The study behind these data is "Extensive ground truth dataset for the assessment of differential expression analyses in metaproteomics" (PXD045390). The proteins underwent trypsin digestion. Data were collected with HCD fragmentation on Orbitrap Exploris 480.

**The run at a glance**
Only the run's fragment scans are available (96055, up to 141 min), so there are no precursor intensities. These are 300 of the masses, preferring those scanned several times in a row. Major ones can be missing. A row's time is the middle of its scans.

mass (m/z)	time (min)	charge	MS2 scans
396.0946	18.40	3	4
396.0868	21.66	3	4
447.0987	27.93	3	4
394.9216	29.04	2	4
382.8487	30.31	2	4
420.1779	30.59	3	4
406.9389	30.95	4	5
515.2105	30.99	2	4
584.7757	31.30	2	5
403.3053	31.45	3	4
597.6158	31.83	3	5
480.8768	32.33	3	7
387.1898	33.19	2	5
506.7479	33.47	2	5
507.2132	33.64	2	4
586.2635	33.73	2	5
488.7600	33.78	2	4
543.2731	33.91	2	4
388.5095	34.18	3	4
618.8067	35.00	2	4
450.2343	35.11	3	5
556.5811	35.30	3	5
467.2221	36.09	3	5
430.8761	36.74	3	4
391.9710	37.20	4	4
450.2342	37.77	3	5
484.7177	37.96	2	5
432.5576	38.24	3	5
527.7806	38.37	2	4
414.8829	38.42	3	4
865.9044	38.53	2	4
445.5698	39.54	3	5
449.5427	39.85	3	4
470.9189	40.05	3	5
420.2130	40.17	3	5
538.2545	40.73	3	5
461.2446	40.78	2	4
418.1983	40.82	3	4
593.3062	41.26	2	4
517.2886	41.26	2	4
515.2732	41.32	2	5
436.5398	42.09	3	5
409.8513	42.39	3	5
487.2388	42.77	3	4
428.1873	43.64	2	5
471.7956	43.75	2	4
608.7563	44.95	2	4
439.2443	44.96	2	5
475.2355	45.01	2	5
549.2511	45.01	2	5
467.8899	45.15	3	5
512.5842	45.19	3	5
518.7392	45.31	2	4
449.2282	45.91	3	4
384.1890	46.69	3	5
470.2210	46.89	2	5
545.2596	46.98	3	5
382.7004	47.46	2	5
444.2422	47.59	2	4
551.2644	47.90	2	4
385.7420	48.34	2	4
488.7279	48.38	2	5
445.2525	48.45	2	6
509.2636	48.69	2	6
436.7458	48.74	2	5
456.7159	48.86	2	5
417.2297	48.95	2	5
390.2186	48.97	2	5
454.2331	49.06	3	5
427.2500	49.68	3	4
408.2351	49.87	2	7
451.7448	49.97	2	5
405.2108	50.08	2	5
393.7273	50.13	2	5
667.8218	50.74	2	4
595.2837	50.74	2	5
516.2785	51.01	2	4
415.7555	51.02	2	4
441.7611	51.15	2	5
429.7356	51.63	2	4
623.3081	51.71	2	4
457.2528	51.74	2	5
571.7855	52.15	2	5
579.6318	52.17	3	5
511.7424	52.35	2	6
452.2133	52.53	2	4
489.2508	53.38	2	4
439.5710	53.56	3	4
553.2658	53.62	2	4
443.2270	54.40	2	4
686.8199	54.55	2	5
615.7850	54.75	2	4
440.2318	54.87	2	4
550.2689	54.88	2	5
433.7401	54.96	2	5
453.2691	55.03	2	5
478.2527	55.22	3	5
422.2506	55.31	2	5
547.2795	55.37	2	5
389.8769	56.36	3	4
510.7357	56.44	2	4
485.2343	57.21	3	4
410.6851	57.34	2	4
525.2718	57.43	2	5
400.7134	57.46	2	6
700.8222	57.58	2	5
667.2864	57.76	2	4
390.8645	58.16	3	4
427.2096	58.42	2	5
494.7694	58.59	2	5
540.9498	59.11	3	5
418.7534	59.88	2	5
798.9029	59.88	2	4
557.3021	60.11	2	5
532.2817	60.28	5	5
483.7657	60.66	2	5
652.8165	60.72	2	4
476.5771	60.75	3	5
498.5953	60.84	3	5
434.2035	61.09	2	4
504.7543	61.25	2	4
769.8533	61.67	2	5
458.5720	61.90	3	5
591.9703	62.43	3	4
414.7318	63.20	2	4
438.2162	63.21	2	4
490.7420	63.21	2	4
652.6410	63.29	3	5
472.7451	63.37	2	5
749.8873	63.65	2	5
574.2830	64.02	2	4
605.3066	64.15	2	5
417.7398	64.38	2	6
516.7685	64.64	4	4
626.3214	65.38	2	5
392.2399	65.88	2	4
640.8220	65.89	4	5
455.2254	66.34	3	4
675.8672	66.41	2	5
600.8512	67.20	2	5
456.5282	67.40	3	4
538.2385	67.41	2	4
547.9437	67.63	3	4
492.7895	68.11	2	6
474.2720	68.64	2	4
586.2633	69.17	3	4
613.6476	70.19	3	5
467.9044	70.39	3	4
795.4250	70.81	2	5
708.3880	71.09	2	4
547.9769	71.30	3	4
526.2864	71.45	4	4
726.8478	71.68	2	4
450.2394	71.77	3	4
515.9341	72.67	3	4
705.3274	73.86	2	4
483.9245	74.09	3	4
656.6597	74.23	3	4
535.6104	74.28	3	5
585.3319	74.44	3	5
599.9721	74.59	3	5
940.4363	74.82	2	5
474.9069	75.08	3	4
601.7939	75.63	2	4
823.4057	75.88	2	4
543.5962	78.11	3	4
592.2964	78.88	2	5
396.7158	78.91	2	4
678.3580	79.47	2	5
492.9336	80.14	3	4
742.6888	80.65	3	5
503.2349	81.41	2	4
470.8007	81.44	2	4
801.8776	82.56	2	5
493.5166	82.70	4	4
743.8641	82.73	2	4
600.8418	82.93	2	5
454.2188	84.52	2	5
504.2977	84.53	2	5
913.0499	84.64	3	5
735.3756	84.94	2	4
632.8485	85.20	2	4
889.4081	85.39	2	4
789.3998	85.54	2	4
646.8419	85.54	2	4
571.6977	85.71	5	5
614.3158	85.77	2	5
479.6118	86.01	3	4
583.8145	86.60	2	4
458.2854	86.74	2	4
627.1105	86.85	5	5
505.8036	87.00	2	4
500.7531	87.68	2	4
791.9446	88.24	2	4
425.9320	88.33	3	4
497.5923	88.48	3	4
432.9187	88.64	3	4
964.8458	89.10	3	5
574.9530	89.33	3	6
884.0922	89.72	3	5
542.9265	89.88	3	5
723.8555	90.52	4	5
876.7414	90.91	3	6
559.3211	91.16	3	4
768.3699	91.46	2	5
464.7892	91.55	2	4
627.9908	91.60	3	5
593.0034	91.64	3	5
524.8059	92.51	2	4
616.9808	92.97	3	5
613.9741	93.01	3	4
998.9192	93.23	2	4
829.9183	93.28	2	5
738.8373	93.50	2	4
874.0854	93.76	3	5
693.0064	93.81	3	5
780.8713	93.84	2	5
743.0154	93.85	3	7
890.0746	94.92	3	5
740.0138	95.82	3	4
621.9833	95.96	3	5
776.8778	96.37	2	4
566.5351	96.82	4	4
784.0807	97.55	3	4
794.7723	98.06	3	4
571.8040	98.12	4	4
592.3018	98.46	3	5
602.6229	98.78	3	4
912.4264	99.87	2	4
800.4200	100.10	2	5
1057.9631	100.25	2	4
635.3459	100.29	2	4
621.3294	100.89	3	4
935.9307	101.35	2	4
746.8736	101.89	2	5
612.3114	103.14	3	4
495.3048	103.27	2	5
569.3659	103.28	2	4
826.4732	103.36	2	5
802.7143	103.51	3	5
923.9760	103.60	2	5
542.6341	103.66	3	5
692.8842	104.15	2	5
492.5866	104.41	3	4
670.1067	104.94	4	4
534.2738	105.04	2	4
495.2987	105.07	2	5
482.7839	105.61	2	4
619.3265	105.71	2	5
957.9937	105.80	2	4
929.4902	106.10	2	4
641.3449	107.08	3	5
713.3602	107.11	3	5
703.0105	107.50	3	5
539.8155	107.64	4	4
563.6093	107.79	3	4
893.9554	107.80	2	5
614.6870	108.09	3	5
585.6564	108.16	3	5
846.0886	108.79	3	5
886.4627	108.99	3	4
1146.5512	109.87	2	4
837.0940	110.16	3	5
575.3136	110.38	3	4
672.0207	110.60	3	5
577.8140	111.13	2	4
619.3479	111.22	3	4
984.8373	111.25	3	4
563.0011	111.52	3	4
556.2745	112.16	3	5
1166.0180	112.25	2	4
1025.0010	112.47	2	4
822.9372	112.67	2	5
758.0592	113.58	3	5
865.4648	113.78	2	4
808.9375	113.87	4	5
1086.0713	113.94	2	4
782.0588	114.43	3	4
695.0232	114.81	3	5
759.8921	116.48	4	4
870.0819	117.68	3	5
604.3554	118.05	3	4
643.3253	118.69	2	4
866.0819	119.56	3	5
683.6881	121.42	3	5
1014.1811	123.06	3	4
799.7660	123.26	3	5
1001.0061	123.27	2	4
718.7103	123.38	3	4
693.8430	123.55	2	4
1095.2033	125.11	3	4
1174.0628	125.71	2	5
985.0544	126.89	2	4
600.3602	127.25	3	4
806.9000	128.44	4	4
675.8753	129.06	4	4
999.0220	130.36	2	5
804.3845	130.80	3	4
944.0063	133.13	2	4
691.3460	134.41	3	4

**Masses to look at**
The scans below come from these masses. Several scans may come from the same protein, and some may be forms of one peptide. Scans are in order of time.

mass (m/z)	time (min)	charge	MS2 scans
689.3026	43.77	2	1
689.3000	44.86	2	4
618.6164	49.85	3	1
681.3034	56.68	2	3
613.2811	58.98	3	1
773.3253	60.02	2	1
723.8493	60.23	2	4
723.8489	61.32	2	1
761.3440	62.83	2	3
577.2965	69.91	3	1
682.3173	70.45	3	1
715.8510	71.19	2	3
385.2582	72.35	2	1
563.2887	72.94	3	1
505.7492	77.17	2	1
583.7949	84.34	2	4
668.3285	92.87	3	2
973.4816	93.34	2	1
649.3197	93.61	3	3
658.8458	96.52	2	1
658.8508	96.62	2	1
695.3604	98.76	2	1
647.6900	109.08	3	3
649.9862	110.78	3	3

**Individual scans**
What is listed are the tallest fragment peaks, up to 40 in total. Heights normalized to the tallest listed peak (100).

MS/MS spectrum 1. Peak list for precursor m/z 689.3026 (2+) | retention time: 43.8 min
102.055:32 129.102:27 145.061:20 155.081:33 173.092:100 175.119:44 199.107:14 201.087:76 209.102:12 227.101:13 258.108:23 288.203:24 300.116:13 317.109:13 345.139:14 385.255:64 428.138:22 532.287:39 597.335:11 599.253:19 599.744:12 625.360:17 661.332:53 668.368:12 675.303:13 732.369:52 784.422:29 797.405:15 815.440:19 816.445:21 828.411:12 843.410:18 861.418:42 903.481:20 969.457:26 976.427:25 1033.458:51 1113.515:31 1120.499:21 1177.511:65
Match: AEGSGDEAEM[+15.9949]PIR [0.99]
Source protein: 6-phosphogluconolactonase (pgl, Q1MLA7, Rhizobium johnstonii)
Fragment assignments: {"y_1": 175.12, "y_2": 288.20, "y_3": 385.26, "y_4": 532.29, "y_5": 661.33, "y_6": 732.37, "y_7": 861.42, "y_8": 976.43, "y_9": 1033.46, "y_10": 1120.50, "y_11": 1177.51, "b_2": 201.09, "b_3": 258.11, "b_4": 345.14, "y_5-CH4SO": 597.34, "y_6-CH4SO": 668.37, "y_7-H2O": 843.41, "y_9-CH4SO": 969.46, "y_11-CH4SO": 1113.52, "a_2": 173.09, "internal-GS": 145.06, "internal-GSGD": 317.11, "imm(E)": 102.06}

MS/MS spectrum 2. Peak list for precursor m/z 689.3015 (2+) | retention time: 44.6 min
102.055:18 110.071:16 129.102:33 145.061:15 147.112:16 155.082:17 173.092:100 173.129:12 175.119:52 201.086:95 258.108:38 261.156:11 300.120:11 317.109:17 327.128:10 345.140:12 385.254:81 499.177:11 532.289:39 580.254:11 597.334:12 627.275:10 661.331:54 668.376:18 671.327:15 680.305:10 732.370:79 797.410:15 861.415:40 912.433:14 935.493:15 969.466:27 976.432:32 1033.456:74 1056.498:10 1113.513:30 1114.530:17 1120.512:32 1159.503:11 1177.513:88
Same precursor as scan 1. The peaks in common include scan 1's y_3, y_4, y_5, y_6, y_7, y_8, y_9 and y_11.
Match: AEGSGDEAEM[+15.9949]PIR [0.99]
Source protein: 6-phosphogluconolactonase (pgl, Q1MLA7, Rhizobium johnstonii)
Fragment assignments: {"y_1": 175.12, "y_3": 385.25, "y_4": 532.29, "y_5": 661.33, "y_6": 732.37, "y_7": 861.42, "y_8": 976.43, "y_9": 1033.46, "y_11": 1177.51, "b_2": 201.09, "b_3": 258.11, "b_4": 345.14, "y_5-CH4SO": 597.33, "y_7-CH4SO": 797.41, "y_8-CH4SO": 912.43, "y_9-CH4SO": 969.47, "y_10-CH4SO": 1056.50, "y_11-CH4SO": 1113.51, "y_11-H2O": 1159.50, "y_11-H2O 2+": 580.25, "b_4-H2O": 327.13, "b_6-H2O": 499.18, "a_2": 173.09, "internal-GS": 145.06, "internal-GSGD": 317.11, "imm(E)": 102.06}

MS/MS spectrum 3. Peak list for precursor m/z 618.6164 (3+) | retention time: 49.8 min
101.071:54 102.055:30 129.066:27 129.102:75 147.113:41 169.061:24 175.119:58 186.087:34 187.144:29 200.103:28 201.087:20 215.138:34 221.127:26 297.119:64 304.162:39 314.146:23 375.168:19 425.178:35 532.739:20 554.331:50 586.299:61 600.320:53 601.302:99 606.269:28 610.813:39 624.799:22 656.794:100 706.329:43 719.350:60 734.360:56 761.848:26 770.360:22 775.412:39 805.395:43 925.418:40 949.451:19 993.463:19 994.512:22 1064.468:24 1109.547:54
Match: EGQQVTFDTEPDRM[+15.9949]GK [0.99]
Source protein: Cold shock protein CspA (cspA3, Q1MF20, Rhizobium johnstonii)
Fragment assignments: {"y_1": 147.11, "y_6": 719.35, "y_8": 949.45, "y_9": 1064.47, "y_9 2+": 532.74, "y_10 2+": 606.27, "y_11 2+": 656.79, "y_12 2+": 706.33, "y_13 2+": 770.36, "y_1-H2O": 129.10, "y_11-CH4SO 2+": 624.80, "y_13-NH3 2+": 761.85, "b_2-H2O": 169.06, "b_3-H2O": 297.12, "b_4-H2O": 425.18, "a_1": 102.06, "internal-GQQ": 314.15, "imm(Q)": 101.07}

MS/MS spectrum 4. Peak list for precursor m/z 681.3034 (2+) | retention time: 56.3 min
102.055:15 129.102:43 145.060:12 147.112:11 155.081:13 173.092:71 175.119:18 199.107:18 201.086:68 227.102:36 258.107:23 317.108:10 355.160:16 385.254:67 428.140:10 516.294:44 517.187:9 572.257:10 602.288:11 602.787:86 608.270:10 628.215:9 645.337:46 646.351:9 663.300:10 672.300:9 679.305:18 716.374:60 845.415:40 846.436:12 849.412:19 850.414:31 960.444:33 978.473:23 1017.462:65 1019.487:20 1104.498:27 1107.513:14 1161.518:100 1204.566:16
Compared with scan 2, this peptide measures about 16.00 Da lighter. Shared peaks include that scan's b_2, b_3, y_1 and y_3. Moved by the same mass: scan 2's y_4 to 516.29, y_5 to 645.34, y_6 to 716.37, y_7 to 845.42, y_8 to 960.44.
Match: AEGSGDEAEMPIR [0.99]
Source protein: 6-phosphogluconolactonase (pgl, Q1MLA7, Rhizobium johnstonii)
Fragment assignments: {"y_1": 175.12, "y_3": 385.25, "y_4": 516.29, "y_5": 645.34, "y_6": 716.37, "y_7": 845.42, "y_8": 960.44, "y_9": 1017.46, "y_10": 1104.50, "y_11": 1161.52, "b_2": 201.09, "b_3": 258.11, "b_6": 517.19, "y_11-H2O 2+": 572.26, "b_7-H2O": 628.22, "a_2": 173.09, "p-H2O 2+": 672.30, "internal-GS": 145.06, "internal-GSGD": 317.11, "imm(E)": 102.06}

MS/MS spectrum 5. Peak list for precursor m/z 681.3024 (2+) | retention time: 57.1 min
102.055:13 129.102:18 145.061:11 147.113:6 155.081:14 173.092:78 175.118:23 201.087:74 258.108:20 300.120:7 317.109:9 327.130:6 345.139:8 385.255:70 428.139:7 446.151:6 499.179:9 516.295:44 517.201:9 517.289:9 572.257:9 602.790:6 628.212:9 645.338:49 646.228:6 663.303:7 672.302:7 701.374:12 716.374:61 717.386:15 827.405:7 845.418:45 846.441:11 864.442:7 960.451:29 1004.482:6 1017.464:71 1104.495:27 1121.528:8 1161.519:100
The same precursor as scan 4. The peaks in common include scan 4's y_4, y_5, y_6, y_7, y_8, y_9, y_10 and y_11.
Match: AEGSGDEAEMPIR [0.99]
Source protein: 6-phosphogluconolactonase (pgl, Q1MLA7, Rhizobium johnstonii)
Fragment assignments: {"y_1": 175.12, "y_3": 385.26, "y_4": 516.30, "y_5": 645.34, "y_6": 716.37, "y_7": 845.42, "y_8": 960.45, "y_9": 1017.46, "y_10": 1104.50, "y_11": 1161.52, "b_2": 201.09, "b_3": 258.11, "b_4": 345.14, "b_7": 646.23, "y_7-H2O": 827.41, "y_11-H2O 2+": 572.26, "b_4-H2O": 327.13, "b_6-H2O": 499.18, "a_2": 173.09, "p-H2O 2+": 672.30, "internal-GS": 145.06, "internal-GSGD": 317.11, "imm(E)": 102.06}

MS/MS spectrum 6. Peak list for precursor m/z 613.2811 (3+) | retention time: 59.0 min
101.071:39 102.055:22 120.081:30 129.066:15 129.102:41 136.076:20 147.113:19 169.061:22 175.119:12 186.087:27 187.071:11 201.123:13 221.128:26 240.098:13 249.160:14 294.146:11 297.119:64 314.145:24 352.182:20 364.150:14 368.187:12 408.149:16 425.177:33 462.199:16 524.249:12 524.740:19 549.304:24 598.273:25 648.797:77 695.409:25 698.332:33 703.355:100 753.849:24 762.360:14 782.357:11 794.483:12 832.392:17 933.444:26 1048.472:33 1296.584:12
Relative to scan 3, the neutral mass is about 16.01 Da lighter. Recurring here: scan 3's y_1. Shifted by that mass, divided by the ion's charge: scan 3's y_6 to 703.36, y_8 to 933.44, y_9 to 1048.47, y_9 2+ to 524.74, y_10 2+ to 598.27.
Match: EGQQVTFDTEPDRMGK [0.99]
Source protein: Cold shock protein CspA (cspA3, Q1MF20, Rhizobium johnstonii)
Fragment assignments: {"y_1": 147.11, "y_6": 703.36, "y_6 2+": 352.18, "y_7": 832.39, "y_8": 933.44, "y_9": 1048.47, "y_9 2+": 524.74, "y_10 2+": 598.27, "y_11": 1296.58, "y_11 2+": 648.80, "y_12 2+": 698.33, "y_13 2+": 762.36, "b_2": 187.07, "y_1-H2O": 129.10, "y_13-NH3 2+": 753.85, "b_2-H2O": 169.06, "b_3-H2O": 297.12, "b_4-H2O": 425.18, "b_5-H2O": 524.25, "a_1": 102.06, "internal-GQ": 186.09, "internal-VT": 201.12, "internal-GQQ": 314.15, "internal-TFD": 364.15, "imm(Q)": 101.07, "imm(F)": 120.08}

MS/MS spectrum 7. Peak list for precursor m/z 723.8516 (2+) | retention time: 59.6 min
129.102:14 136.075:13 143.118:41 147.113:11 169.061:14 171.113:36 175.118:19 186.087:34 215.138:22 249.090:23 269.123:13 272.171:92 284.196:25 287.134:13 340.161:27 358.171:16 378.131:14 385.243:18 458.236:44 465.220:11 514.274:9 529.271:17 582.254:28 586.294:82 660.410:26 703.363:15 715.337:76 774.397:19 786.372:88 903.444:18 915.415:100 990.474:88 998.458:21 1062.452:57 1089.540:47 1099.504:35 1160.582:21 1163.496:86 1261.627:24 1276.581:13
Match: GIITM[+15.9949]EAEGAGEPR [0.99]
Source protein: 6-phosphogluconolactonase (pgl, Q1MLA7, Rhizobium johnstonii)
Fragment assignments: {"y_1": 175.12, "y_2": 272.17, "y_4": 458.24, "y_5": 529.27, "y_6": 586.29, "y_7": 715.34, "y_7 2+": 358.17, "y_8": 786.37, "y_9": 915.42, "y_10": 1062.45, "y_11": 1163.50, "y_11 2+": 582.25, "y_12": 1276.58, "b_2": 171.11, "b_3": 284.20, "b_4": 385.24, "y_10-CH4SO": 998.46, "y_11-CH4SO": 1099.50, "b_5-H2O": 514.27, "a_2": 143.12, "internal-IT": 215.14, "internal-TM[+15.9949]": 249.09, "internal-TM[+15.9949]E": 378.13}
Likely co-fragmented peptide: GQTAVSEAAQEIDK, 2+, precursor 723.86. Ions: y_1 147.11, b_2 186.09, b_3 287.13, y_6 703.36, y_7 774.40, y_8 903.44, y_9 990.47, y_10 1089.54, y_11 1160.58, y_12 1261.63

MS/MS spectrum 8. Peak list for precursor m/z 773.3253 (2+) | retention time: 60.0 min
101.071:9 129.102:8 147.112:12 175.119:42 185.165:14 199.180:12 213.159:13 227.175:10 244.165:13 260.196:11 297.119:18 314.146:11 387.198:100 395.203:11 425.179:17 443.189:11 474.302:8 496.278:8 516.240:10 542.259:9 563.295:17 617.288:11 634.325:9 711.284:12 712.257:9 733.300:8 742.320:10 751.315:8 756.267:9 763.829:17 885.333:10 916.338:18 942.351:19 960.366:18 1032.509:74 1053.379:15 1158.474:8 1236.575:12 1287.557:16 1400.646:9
Match: EGQQVTFDTEPDR with an aluminium ion in place of three protons (+23.958 Da); the site is not settled [0.90]
Source protein: Cold shock protein CspA (cspA3, Q1MF20, Rhizobium johnstonii)
Fragment assignments: {"y_1": 175.12, "y_3": 387.20, "y_4": 516.24, "y_5": 617.29, "y_6": 756.27, "b_4": 443.19, "b_5": 542.26, "y_7-H2O": 885.33, "b_3-H2O": 297.12, "b_4-H2O": 425.18, "internal-GQQ": 314.15, "imm(Q)": 101.07}

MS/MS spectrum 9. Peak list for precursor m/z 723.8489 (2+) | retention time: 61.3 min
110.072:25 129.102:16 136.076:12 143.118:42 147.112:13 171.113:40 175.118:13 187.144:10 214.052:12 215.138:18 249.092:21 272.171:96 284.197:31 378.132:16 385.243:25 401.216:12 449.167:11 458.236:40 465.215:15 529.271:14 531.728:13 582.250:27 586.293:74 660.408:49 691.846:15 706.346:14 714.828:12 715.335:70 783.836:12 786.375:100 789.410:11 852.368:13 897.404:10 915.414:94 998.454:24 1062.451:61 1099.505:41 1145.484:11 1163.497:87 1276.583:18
Same precursor as scan 7, but 2 min later. Shared peaks include scan 7's y_6, y_7, y_8, y_9, y_10, y_11, y_11 2+ and y_12.
Match: GIITM[+15.9949]EAEGAGEPR [0.99]
Source protein: 6-phosphogluconolactonase (pgl, Q1MLA7, Rhizobium johnstonii)
Fragment assignments: {"y_1": 175.12, "y_2": 272.17, "y_3": 401.22, "y_4": 458.24, "y_5": 529.27, "y_6": 586.29, "y_7": 715.34, "y_8": 786.38, "y_9": 915.41, "y_10": 1062.45, "y_10 2+": 531.73, "y_11": 1163.50, "y_11 2+": 582.25, "y_12": 1276.58, "b_2": 171.11, "b_3": 284.20, "b_4": 385.24, "y_9-H2O": 897.40, "y_10-CH4SO": 998.45, "y_11-CH4SO": 1099.51, "y_11-H2O": 1145.48, "a_2": 143.12, "p-CH4SO 2+": 691.85, "internal-IT-CO": 187.14, "internal-IT": 215.14, "internal-TM[+15.9949]": 249.09, "internal-TM[+15.9949]E": 378.13, "internal-TM[+15.9949]EA": 449.17}

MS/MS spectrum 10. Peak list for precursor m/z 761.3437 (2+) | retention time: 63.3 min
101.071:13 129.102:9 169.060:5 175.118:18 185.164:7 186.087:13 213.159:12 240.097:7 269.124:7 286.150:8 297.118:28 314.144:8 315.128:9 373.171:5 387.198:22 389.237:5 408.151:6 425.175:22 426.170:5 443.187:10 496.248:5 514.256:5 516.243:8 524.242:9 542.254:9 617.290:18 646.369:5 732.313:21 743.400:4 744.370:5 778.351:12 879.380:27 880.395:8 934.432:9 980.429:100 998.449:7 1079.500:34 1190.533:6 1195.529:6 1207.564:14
Relative to scan 8, this peptide measures about 23.96 Da lighter. Recurring here: scan 8's b_4, b_5, y_1, y_3, y_4 and y_5. Moved by the same mass: scan 8's y_6 to 732.31.
Match: EGQQVTFDTEPDR [0.99]
Source protein: Cold shock protein CspA (cspA3, Q1MF20, Rhizobium johnstonii)
Fragment assignments: {"y_1": 175.12, "y_3": 387.20, "y_4": 516.24, "y_5": 617.29, "y_6": 732.31, "y_7": 879.38, "y_8": 980.43, "y_9": 1079.50, "y_10": 1207.56, "b_3": 315.13, "b_4": 443.19, "b_5": 542.25, "y_10-NH3": 1190.53, "b_2-H2O": 169.06, "b_3-H2O": 297.12, "b_4-H2O": 425.18, "b_5-H2O": 524.24, "internal-GQ": 186.09, "internal-GQQ": 314.14, "imm(Q)": 101.07}

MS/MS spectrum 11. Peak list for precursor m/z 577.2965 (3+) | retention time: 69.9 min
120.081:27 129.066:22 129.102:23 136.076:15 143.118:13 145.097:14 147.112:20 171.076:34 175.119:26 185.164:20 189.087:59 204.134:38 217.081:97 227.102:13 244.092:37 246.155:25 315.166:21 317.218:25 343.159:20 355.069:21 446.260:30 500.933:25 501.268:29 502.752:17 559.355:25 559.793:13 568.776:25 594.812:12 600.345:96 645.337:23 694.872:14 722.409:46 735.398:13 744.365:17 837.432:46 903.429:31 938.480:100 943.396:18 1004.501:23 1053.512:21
Match: AGLFDRENPEPLNTR as its M+1 isotope [0.75]
Source protein: beta-mannosidase (RL4593, Q1MAG2, Rhizobium johnstonii), if the peptide is right
Fragment assignments: {"y_1": 175.12, "y_5": 600.35, "y_12 2+": 744.37, "b_2": 129.07, "b_8": 903.43, "imm(F)": 120.08}

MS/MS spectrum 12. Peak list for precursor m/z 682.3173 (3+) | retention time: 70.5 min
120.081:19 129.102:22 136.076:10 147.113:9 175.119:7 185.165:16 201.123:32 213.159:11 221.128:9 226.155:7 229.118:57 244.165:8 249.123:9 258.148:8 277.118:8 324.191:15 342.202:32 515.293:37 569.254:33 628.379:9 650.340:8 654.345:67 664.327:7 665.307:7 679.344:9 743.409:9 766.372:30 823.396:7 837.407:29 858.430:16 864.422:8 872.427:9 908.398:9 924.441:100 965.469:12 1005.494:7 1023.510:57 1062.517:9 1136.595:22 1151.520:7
Match: GPKPEDAAGC[+57.0215]GFDDLPTAAR [0.90]
Source protein: Uncharacterized protein (pRL110252, Q1M6D6, Rhizobium johnstonii)
Fragment assignments: {"y_1": 175.12, "y_5": 515.29, "y_5 2+": 258.15, "y_6": 628.38, "y_7": 743.41, "y_8": 858.43, "y_9": 1005.49, "y_10": 1062.52, "b_8": 766.37, "b_9": 823.40, "imm(F)": 120.08}
Likely co-fragmented peptide: EVIVSASSFNSPK, 2+, precursor 682.86. Ions: y_1 147.11, b_2 229.12, y_2 244.17, b_3 342.20, y_6 679.34, y_8 837.41, y_9 924.44, y_10 1023.51, y_11 1136.60

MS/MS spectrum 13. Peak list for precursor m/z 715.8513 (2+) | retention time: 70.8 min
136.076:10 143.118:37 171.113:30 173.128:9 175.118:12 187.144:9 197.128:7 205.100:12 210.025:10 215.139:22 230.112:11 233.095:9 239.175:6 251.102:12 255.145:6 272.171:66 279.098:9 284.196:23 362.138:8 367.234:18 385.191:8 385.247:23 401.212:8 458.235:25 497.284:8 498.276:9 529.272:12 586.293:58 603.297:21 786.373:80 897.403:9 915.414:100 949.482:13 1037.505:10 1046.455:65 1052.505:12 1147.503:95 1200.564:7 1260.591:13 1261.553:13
Compared with scan 9, the neutral mass is about 16.00 Da lighter. Recurring here: that scan's y_1, y_2, y_3, y_4, y_5, y_6, y_8 and y_9. Moved by the same mass: scan 9's y_10 to 1046.46, y_11 to 1147.50, y_12 to 1260.59.
Match: GIITMEAEGAGEPR [0.99]
Source protein: 6-phosphogluconolactonase (pgl, Q1MLA7, Rhizobium johnstonii)
Fragment assignments: {"y_1": 175.12, "y_2": 272.17, "y_3": 401.21, "y_4": 458.24, "y_5": 529.27, "y_6": 586.29, "y_8": 786.37, "y_9": 915.41, "y_10": 1046.46, "y_11": 1147.50, "y_12": 1260.59, "b_2": 171.11, "b_3": 284.20, "b_4": 385.25, "y_2-NH3": 255.15, "y_9-H2O": 897.40, "b_4-H2O": 367.23, "b_5-H2O": 498.28, "a_2": 143.12, "internal-IT-CO": 187.14, "internal-IT-H2O": 197.13, "internal-TM-CO": 205.10, "internal-IT": 215.14, "internal-TM": 233.10, "internal-TME": 362.14}

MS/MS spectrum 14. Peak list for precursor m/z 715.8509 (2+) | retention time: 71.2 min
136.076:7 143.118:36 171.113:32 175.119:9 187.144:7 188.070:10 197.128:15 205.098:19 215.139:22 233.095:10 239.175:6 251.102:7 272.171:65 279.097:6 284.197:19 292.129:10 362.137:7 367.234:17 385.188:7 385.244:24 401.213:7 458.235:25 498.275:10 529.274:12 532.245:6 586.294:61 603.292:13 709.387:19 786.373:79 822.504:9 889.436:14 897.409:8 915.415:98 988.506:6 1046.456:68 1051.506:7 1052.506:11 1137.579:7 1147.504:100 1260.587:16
Same precursor as scan 13 and at about the same time. Shared peaks include scan 13's y_4, y_5, y_6, y_8, y_9, y_10, y_11 and y_12.
Match: GIITMEAEGAGEPR [0.99]
Source protein: 6-phosphogluconolactonase (pgl, Q1MLA7, Rhizobium johnstonii)
Fragment assignments: {"y_1": 175.12, "y_2": 272.17, "y_3": 401.21, "y_4": 458.24, "y_5": 529.27, "y_6": 586.29, "y_8": 786.37, "y_9": 915.42, "y_10": 1046.46, "y_11": 1147.50, "y_12": 1260.59, "b_2": 171.11, "b_3": 284.20, "b_4": 385.24, "y_9-H2O": 897.41, "b_4-H2O": 367.23, "b_5-H2O": 498.28, "a_2": 143.12, "internal-IT-CO": 187.14, "internal-IT-H2O": 197.13, "internal-TM-CO": 205.10, "internal-IT": 215.14, "internal-TM": 233.10, "internal-TME": 362.14}

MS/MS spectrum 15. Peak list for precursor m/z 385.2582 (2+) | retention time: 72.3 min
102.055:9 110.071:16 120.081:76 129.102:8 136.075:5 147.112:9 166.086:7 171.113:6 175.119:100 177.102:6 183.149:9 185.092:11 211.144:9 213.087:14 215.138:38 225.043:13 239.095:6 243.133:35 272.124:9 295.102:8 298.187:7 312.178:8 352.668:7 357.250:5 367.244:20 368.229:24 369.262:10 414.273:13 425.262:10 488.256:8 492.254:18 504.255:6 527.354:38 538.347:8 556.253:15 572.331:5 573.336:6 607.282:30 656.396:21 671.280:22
Match: no reliable match

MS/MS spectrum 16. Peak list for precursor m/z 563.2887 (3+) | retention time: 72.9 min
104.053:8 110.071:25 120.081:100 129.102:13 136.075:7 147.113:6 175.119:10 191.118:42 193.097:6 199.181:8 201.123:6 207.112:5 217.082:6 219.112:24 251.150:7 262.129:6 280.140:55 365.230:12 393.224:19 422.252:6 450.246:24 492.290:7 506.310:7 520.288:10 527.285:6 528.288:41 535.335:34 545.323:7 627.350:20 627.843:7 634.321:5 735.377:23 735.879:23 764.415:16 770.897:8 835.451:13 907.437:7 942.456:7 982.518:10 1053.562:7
Match: FASESLAFAHVPQQR [0.99]
Source protein: beta-mannosidase (RL4593, Q1MAG2, Rhizobium johnstonii)
Fragment assignments: {"y_1": 175.12, "y_4": 528.29, "y_5": 627.35, "y_6": 764.42, "y_7": 835.45, "y_8": 982.52, "y_9": 1053.56, "y_9 2+": 527.29, "y_13 2+": 735.38, "y_14 2+": 770.90, "b_2": 219.11, "a_2": 191.12, "internal-SL": 201.12, "internal-SE": 217.08, "imm(H)": 110.07, "imm(F)": 120.08, "y_13 2+ 13C": 735.88}

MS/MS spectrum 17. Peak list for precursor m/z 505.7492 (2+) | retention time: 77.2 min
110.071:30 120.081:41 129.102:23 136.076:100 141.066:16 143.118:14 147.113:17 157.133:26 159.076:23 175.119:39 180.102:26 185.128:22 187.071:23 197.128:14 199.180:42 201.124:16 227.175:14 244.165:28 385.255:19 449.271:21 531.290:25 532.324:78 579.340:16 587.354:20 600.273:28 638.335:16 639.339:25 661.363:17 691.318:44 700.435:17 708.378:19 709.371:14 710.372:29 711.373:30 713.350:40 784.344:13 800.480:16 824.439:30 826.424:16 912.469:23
Match: ADYEPFLR [0.95]
Source protein: beta-mannosidase (RL4593, Q1MAG2, Rhizobium johnstonii)
Fragment assignments: {"y_1": 175.12, "y_4": 532.32, "y_5": 661.36, "y_6": 824.44, "b_2": 187.07, "a_2": 159.08, "imm(F)": 120.08, "imm(Y)": 136.08}
Likely co-fragmented peptide: ILTDYGFEGHPLR, 3+, precursor 506.59. Ions: b_2 227.18, y_3 385.26, y_5 579.34, y_6 708.38, y_8 912.47

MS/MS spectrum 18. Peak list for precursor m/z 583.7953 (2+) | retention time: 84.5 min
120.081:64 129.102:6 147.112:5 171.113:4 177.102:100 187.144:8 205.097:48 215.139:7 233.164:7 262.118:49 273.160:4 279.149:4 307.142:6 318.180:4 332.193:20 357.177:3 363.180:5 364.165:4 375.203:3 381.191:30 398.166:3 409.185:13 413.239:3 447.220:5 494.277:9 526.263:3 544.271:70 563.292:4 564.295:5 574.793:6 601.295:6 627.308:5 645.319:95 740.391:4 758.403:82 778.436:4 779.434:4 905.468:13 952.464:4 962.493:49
Match: GFGFITPDGGAK [0.99]
Source protein: Cold shock protein CspA (cspA3, Q1MF20, Rhizobium johnstonii)
Fragment assignments: {"y_1": 147.11, "y_4": 332.19, "y_5": 447.22, "y_6": 544.27, "y_7": 645.32, "y_8": 758.40, "y_9": 905.47, "y_10": 962.49, "b_2": 205.10, "b_3": 262.12, "b_4": 409.19, "y_1-H2O": 129.10, "y_6-H2O": 526.26, "y_7-H2O": 627.31, "y_8-H2O": 740.39, "a_2": 177.10, "a_4": 381.19, "p-H2O 2+": 574.79, "internal-IT-CO": 187.14, "internal-IT": 215.14, "internal-GFI": 318.18, "internal-PDGGA": 398.17, "imm(F)": 120.08}

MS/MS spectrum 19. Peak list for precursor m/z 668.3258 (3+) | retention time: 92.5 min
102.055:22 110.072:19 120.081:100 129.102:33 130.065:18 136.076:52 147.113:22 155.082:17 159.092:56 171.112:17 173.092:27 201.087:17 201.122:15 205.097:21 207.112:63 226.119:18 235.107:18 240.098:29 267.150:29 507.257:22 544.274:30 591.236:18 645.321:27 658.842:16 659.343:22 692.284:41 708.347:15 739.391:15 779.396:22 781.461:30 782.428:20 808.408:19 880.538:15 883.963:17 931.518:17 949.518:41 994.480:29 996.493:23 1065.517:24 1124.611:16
Match: FFNQDK[+57.0215]GFGFITPDGGAK [0.35]
Source protein: Cold shock protein CspA (cspA3, Q1MF20, Rhizobium johnstonii), if the peptide is right
Fragment assignments: {"y_1": 147.11, "y_6": 544.27, "y_7": 645.32, "y_1-H2O": 129.10, "y_2-NH3": 201.12, "a_2": 267.15, "imm(F)": 120.08}

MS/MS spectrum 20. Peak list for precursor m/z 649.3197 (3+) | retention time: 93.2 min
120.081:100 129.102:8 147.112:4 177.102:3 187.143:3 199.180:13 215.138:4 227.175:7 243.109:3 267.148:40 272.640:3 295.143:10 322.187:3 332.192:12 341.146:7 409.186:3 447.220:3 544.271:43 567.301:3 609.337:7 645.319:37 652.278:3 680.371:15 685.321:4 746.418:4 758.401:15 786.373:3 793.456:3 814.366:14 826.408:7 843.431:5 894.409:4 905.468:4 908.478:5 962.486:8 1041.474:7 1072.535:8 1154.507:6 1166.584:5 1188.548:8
Relative to scan 18, the neutral mass is about 779.36 Da heavier. The peaks in common include scan 18's y_1, y_4, y_5, y_6, y_7, y_8, y_9 and y_10. Moved by the same mass: that scan's b_3 to 1041.47 (b_9 here), b_4 to 1188.55 (b_10 here).
Match: FFNQDKGFGFITPDGGAK [0.99]
Source protein: Cold shock protein CspA (cspA3, Q1MF20, Rhizobium johnstonii)
Fragment assignments: {"y_1": 147.11, "y_4": 332.19, "y_5": 447.22, "y_6": 544.27, "y_6 2+": 272.64, "y_7": 645.32, "y_8": 758.40, "y_9": 905.47, "y_10": 962.49, "y_12": 1166.58, "y_16 2+": 826.41, "b_2": 295.14, "b_3": 409.19, "b_5": 652.28, "b_9": 1041.47, "b_10": 1188.55, "y_1-H2O": 129.10, "a_2": 267.15, "internal-IT-CO": 187.14, "internal-IT": 215.14, "internal-NQ": 243.11, "imm(F)": 120.08}
Likely co-fragmented peptide: ERVNGEEPGADIASFLSR, 3+, precursor 649.66. Ions: y_5 609.34, y_6 680.37, b_6 685.32, y_7 793.46, b_7 814.37, y_8 908.48, b_11 1154.51

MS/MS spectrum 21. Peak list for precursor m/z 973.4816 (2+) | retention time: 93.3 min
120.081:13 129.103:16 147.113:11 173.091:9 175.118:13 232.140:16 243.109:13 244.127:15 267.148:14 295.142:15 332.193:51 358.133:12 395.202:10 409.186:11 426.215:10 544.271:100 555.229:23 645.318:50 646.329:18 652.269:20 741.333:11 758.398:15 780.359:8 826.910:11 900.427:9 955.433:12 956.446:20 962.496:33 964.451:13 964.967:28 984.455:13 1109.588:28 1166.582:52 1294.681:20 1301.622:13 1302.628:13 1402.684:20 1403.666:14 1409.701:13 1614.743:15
The same neutral mass as scan 20, in a different charge state and at about the same time. Shared peaks include scan 20's b_5, y_1, y_4, y_6, y_7, y_8, y_10 and y_12.
Match: FFNQDKGFGFITPDGGAK [0.99]
Source protein: Cold shock protein CspA (cspA3, Q1MF20, Rhizobium johnstonii)
Fragment assignments: {"y_1": 147.11, "y_4": 332.19, "y_6": 544.27, "y_7": 645.32, "y_8": 758.40, "y_10": 962.50, "y_12": 1166.58, "y_13": 1294.68, "y_14": 1409.70, "b_2": 295.14, "b_3": 409.19, "b_5": 652.27, "b_6": 780.36, "b_8": 984.46, "b_11": 1301.62, "b_12": 1402.68, "b_14": 1614.74, "b_17 2+": 900.43, "y_1-H2O": 129.10, "a_2": 267.15, "p-NH3 2+": 964.97, "internal-NQ": 243.11, "internal-DK": 244.13, "internal-NQD": 358.13, "imm(F)": 120.08, "b_11 13C": 1302.63}

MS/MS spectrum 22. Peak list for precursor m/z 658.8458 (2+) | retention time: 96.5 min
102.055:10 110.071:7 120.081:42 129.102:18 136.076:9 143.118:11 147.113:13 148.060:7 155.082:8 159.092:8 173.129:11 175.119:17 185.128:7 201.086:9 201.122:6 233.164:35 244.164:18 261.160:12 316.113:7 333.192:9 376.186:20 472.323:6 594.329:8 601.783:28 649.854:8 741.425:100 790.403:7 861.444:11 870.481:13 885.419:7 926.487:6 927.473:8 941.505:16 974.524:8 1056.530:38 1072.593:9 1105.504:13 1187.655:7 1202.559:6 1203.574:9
Match: LFDAEPGDAILR [0.99]
Source protein: beta-mannosidase (RL4593, Q1MAG2, Rhizobium johnstonii)
Fragment assignments: {"y_1": 175.12, "y_4": 472.32, "y_7": 741.43, "y_9": 941.51, "y_10": 1056.53, "b_2": 261.16, "b_3": 376.19, "a_2": 233.16, "internal-PG": 155.08, "internal-AI": 185.13, "internal-AE": 201.09, "internal-DAE": 316.11, "imm(E)": 102.06, "imm(F)": 120.08}

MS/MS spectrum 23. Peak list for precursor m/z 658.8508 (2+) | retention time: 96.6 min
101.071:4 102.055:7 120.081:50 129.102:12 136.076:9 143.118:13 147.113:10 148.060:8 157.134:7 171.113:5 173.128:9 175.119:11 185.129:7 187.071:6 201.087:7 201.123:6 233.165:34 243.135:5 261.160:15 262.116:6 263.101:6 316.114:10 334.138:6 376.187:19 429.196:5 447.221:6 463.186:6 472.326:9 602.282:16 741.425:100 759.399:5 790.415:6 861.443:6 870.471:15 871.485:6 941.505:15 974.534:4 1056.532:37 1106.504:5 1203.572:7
The same precursor as scan 22 and at about the same time. The peaks in common include that scan's b_2, b_3, y_1, y_4, y_7, y_9 and y_10.
Match: LFDAEPGDAILR [0.90]
Source protein: beta-mannosidase (RL4593, Q1MAG2, Rhizobium johnstonii)
Fragment assignments: {"y_1": 175.12, "y_4": 472.33, "y_7": 741.43, "y_8": 870.47, "y_9": 941.51, "y_10": 1056.53, "b_2": 261.16, "b_3": 376.19, "b_4": 447.22, "a_2": 233.17, "internal-AI-CO": 157.13, "internal-AI": 185.13, "internal-DA": 187.07, "internal-AE": 201.09, "internal-FD": 263.10, "internal-DAE": 316.11, "internal-FDA": 334.14, "internal-FDAE": 463.19, "imm(E)": 102.06, "imm(F)": 120.08}

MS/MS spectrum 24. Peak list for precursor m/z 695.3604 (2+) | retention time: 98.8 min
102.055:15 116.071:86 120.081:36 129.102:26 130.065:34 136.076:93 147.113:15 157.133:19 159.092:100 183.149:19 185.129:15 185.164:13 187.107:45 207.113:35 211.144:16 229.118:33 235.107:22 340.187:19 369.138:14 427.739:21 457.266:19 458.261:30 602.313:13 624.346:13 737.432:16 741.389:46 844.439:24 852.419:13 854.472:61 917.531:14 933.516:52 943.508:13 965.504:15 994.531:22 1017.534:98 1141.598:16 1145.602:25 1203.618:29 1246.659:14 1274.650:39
Match: RATSPVEIYWAP [0.90]
Source protein: 6-phosphogluconolactonase (pgl, Q1MLA7, Rhizobium johnstonii)
Fragment assignments: {"y_1": 116.07, "y_2": 187.11, "b_7": 741.39, "b_8": 854.47, "b_8 2+": 427.74, "b_9": 1017.53, "b_10": 1203.62, "b_10 2+": 602.31, "b_11": 1274.65, "a_11": 1246.66, "internal-VE": 229.12, "imm(E)": 102.06, "imm(Y)": 136.08, "imm(W)": 159.09}

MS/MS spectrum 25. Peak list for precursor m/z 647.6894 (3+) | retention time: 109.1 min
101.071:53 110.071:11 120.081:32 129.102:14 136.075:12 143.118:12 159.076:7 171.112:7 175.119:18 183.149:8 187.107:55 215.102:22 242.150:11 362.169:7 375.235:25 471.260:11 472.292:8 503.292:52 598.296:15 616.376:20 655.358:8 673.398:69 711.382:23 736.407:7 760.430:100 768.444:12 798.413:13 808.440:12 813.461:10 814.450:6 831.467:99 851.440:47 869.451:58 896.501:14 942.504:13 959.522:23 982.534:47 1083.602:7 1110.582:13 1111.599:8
Match: DVFVHISALQASGIQSLR [0.99]
Source protein: Cold shock protein CspA (cspA3, Q1MF20, Rhizobium johnstonii)
Fragment assignments: {"y_1": 175.12, "y_3": 375.24, "y_4": 503.29, "y_5": 616.38, "y_6": 673.40, "y_7": 760.43, "y_8": 831.47, "y_9": 959.52, "b_2": 215.10, "b_3": 362.17, "b_5": 598.30, "b_6": 711.38, "b_7": 798.41, "b_8": 869.45, "b_9": 982.53, "y_8-H2O": 813.46, "y_9-NH3": 942.50, "y_9-H2O 2+": 471.26, "b_8-H2O": 851.44, "a_2": 187.11, "internal-GI-CO": 143.12, "internal-SA": 159.08, "internal-GI": 171.11, "internal-LQ": 242.15, "imm(Q)": 101.07, "imm(H)": 110.07, "imm(F)": 120.08}

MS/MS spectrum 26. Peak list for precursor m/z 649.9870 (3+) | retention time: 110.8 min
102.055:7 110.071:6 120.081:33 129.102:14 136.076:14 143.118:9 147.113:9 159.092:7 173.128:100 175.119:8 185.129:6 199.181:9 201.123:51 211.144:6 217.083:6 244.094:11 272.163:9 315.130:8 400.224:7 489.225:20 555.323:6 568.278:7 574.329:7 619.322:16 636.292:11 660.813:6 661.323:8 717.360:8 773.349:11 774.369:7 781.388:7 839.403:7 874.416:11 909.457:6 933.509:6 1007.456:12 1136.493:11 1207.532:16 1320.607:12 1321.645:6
Match: SLADGAILAESFHFPC[+57.0215]GR [0.99]
Source protein: beta-mannosidase (RL4593, Q1MAG2, Rhizobium johnstonii)
Fragment assignments: {"y_1": 175.12, "y_4": 489.23, "y_5": 636.29, "y_6": 773.35, "y_8": 1007.46, "y_9": 1136.49, "y_10": 1207.53, "y_11": 1320.61, "y_11 2+": 660.81, "y_12 2+": 717.36, "y_14 2+": 781.39, "y_16 2+": 874.42, "b_2": 201.12, "b_3": 272.16, "a_2": 173.13, "internal-LA": 185.13, "internal-ES": 217.08, "internal-ADG": 244.09, "internal-ADGA": 315.13, "imm(E)": 102.06, "imm(H)": 110.07, "imm(F)": 120.08}

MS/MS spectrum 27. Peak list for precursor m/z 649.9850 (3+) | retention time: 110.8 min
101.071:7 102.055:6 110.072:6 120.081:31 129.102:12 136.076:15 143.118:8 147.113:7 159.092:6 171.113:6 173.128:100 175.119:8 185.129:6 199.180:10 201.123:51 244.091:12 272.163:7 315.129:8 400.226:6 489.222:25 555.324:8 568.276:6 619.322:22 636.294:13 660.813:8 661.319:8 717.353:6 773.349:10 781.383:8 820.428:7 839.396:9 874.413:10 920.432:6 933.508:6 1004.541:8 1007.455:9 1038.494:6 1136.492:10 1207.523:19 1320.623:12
Same precursor as scan 26 and at about the same time. Recurring here: scan 26's y_8, y_9, y_10, y_11, y_11 2+, y_12 2+, y_14 2+ and y_16 2+.
Match: SLADGAILAESFHFPC[+57.0215]GR [0.99]
Source protein: beta-mannosidase (RL4593, Q1MAG2, Rhizobium johnstonii)
Fragment assignments: {"y_1": 175.12, "y_4": 489.22, "y_5": 636.29, "y_6": 773.35, "y_7": 920.43, "y_8": 1007.46, "y_9": 1136.49, "y_10": 1207.52, "y_11": 1320.62, "y_11 2+": 660.81, "y_12 2+": 717.35, "y_14 2+": 781.38, "y_16 2+": 874.41, "b_2": 201.12, "b_3": 272.16, "a_2": 173.13, "internal-LA": 185.13, "internal-ADG": 244.09, "internal-ADGA": 315.13, "imm(E)": 102.06, "imm(H)": 110.07, "imm(F)": 120.08, "y_11 2+ 13C": 661.32}

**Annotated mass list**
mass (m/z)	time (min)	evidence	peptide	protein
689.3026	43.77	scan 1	AEGSGDEAEM[+15.9949]PIR	pgl
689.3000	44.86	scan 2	AEGSGDEAEM[+15.9949]PIR	pgl
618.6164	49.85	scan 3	EGQQVTFDTEPDRM[+15.9949]GK	cspA3
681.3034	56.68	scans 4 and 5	AEGSGDEAEMPIR	pgl
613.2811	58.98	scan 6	EGQQVTFDTEPDRMGK	cspA3
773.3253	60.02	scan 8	EGQQVTFDTEPDR and an aluminium ion in place of three protons (+23.958 Da), position not fixed by the fragments	cspA3
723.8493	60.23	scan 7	GIITM[+15.9949]EAEGAGEPR	pgl
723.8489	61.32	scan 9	GIITM[+15.9949]EAEGAGEPR	pgl
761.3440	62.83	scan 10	EGQQVTFDTEPDR	cspA3
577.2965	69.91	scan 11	AGLFDRENPEPLNTR as its M+1 isotope (uncertain)	beta-mannosidase (Q1MAG2), if the peptide is right
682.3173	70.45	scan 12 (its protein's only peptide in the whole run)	GPKPEDAAGC[+57.0215]GFDDLPTAAR	Uncharacterized protein (Q1M6D6) (rests on one peptide)
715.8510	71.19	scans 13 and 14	GIITMEAEGAGEPR	pgl
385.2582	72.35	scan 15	unknown	-
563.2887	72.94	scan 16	FASESLAFAHVPQQR	beta-mannosidase (Q1MAG2)
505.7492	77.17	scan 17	ADYEPFLR	beta-mannosidase (Q1MAG2)
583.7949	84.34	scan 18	GFGFITPDGGAK	cspA3
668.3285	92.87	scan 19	FFNQDK[+57.0215]GFGFITPDGGAK (only a guess)	cspA3, if the peptide is right
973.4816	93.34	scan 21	FFNQDKGFGFITPDGGAK	cspA3
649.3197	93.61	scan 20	FFNQDKGFGFITPDGGAK	cspA3
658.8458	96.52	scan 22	LFDAEPGDAILR	beta-mannosidase (Q1MAG2)
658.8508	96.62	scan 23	LFDAEPGDAILR	beta-mannosidase (Q1MAG2)
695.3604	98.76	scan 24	RATSPVEIYWAP	pgl
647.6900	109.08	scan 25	DVFVHISALQASGIQSLR	cspA3
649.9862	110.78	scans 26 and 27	SLADGAILAESFHFPC[+57.0215]GR	beta-mannosidase (Q1MAG2)

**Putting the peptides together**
- Scans 1, 2, 4, 5, 7, 9, 13, 14 and 24: 3 peptides of 6-phosphogluconolactonase (pgl, Q1MLA7, Rhizobium johnstonii). These scans cover residues 161-174, 204-216 and 221-232 of its 232 residues.
- Scans 3, 6, 8, 10, 18, 20, 21 and 25: 5 peptides of Cold shock protein CspA (cspA3, Q1MF20, Rhizobium johnstonii). These scans cover residues 9-60 of its 70 residues. Scan 19 may belong here too.
- Scans 16, 17, 22, 23, 26 and 27: 4 peptides of beta-mannosidase (RL4593, Q1MAG2, Rhizobium johnstonii). These scans cover residues 79-90, 329-336, 495-509 and 721-738 of its 826 residues. Scan 11 may belong here too.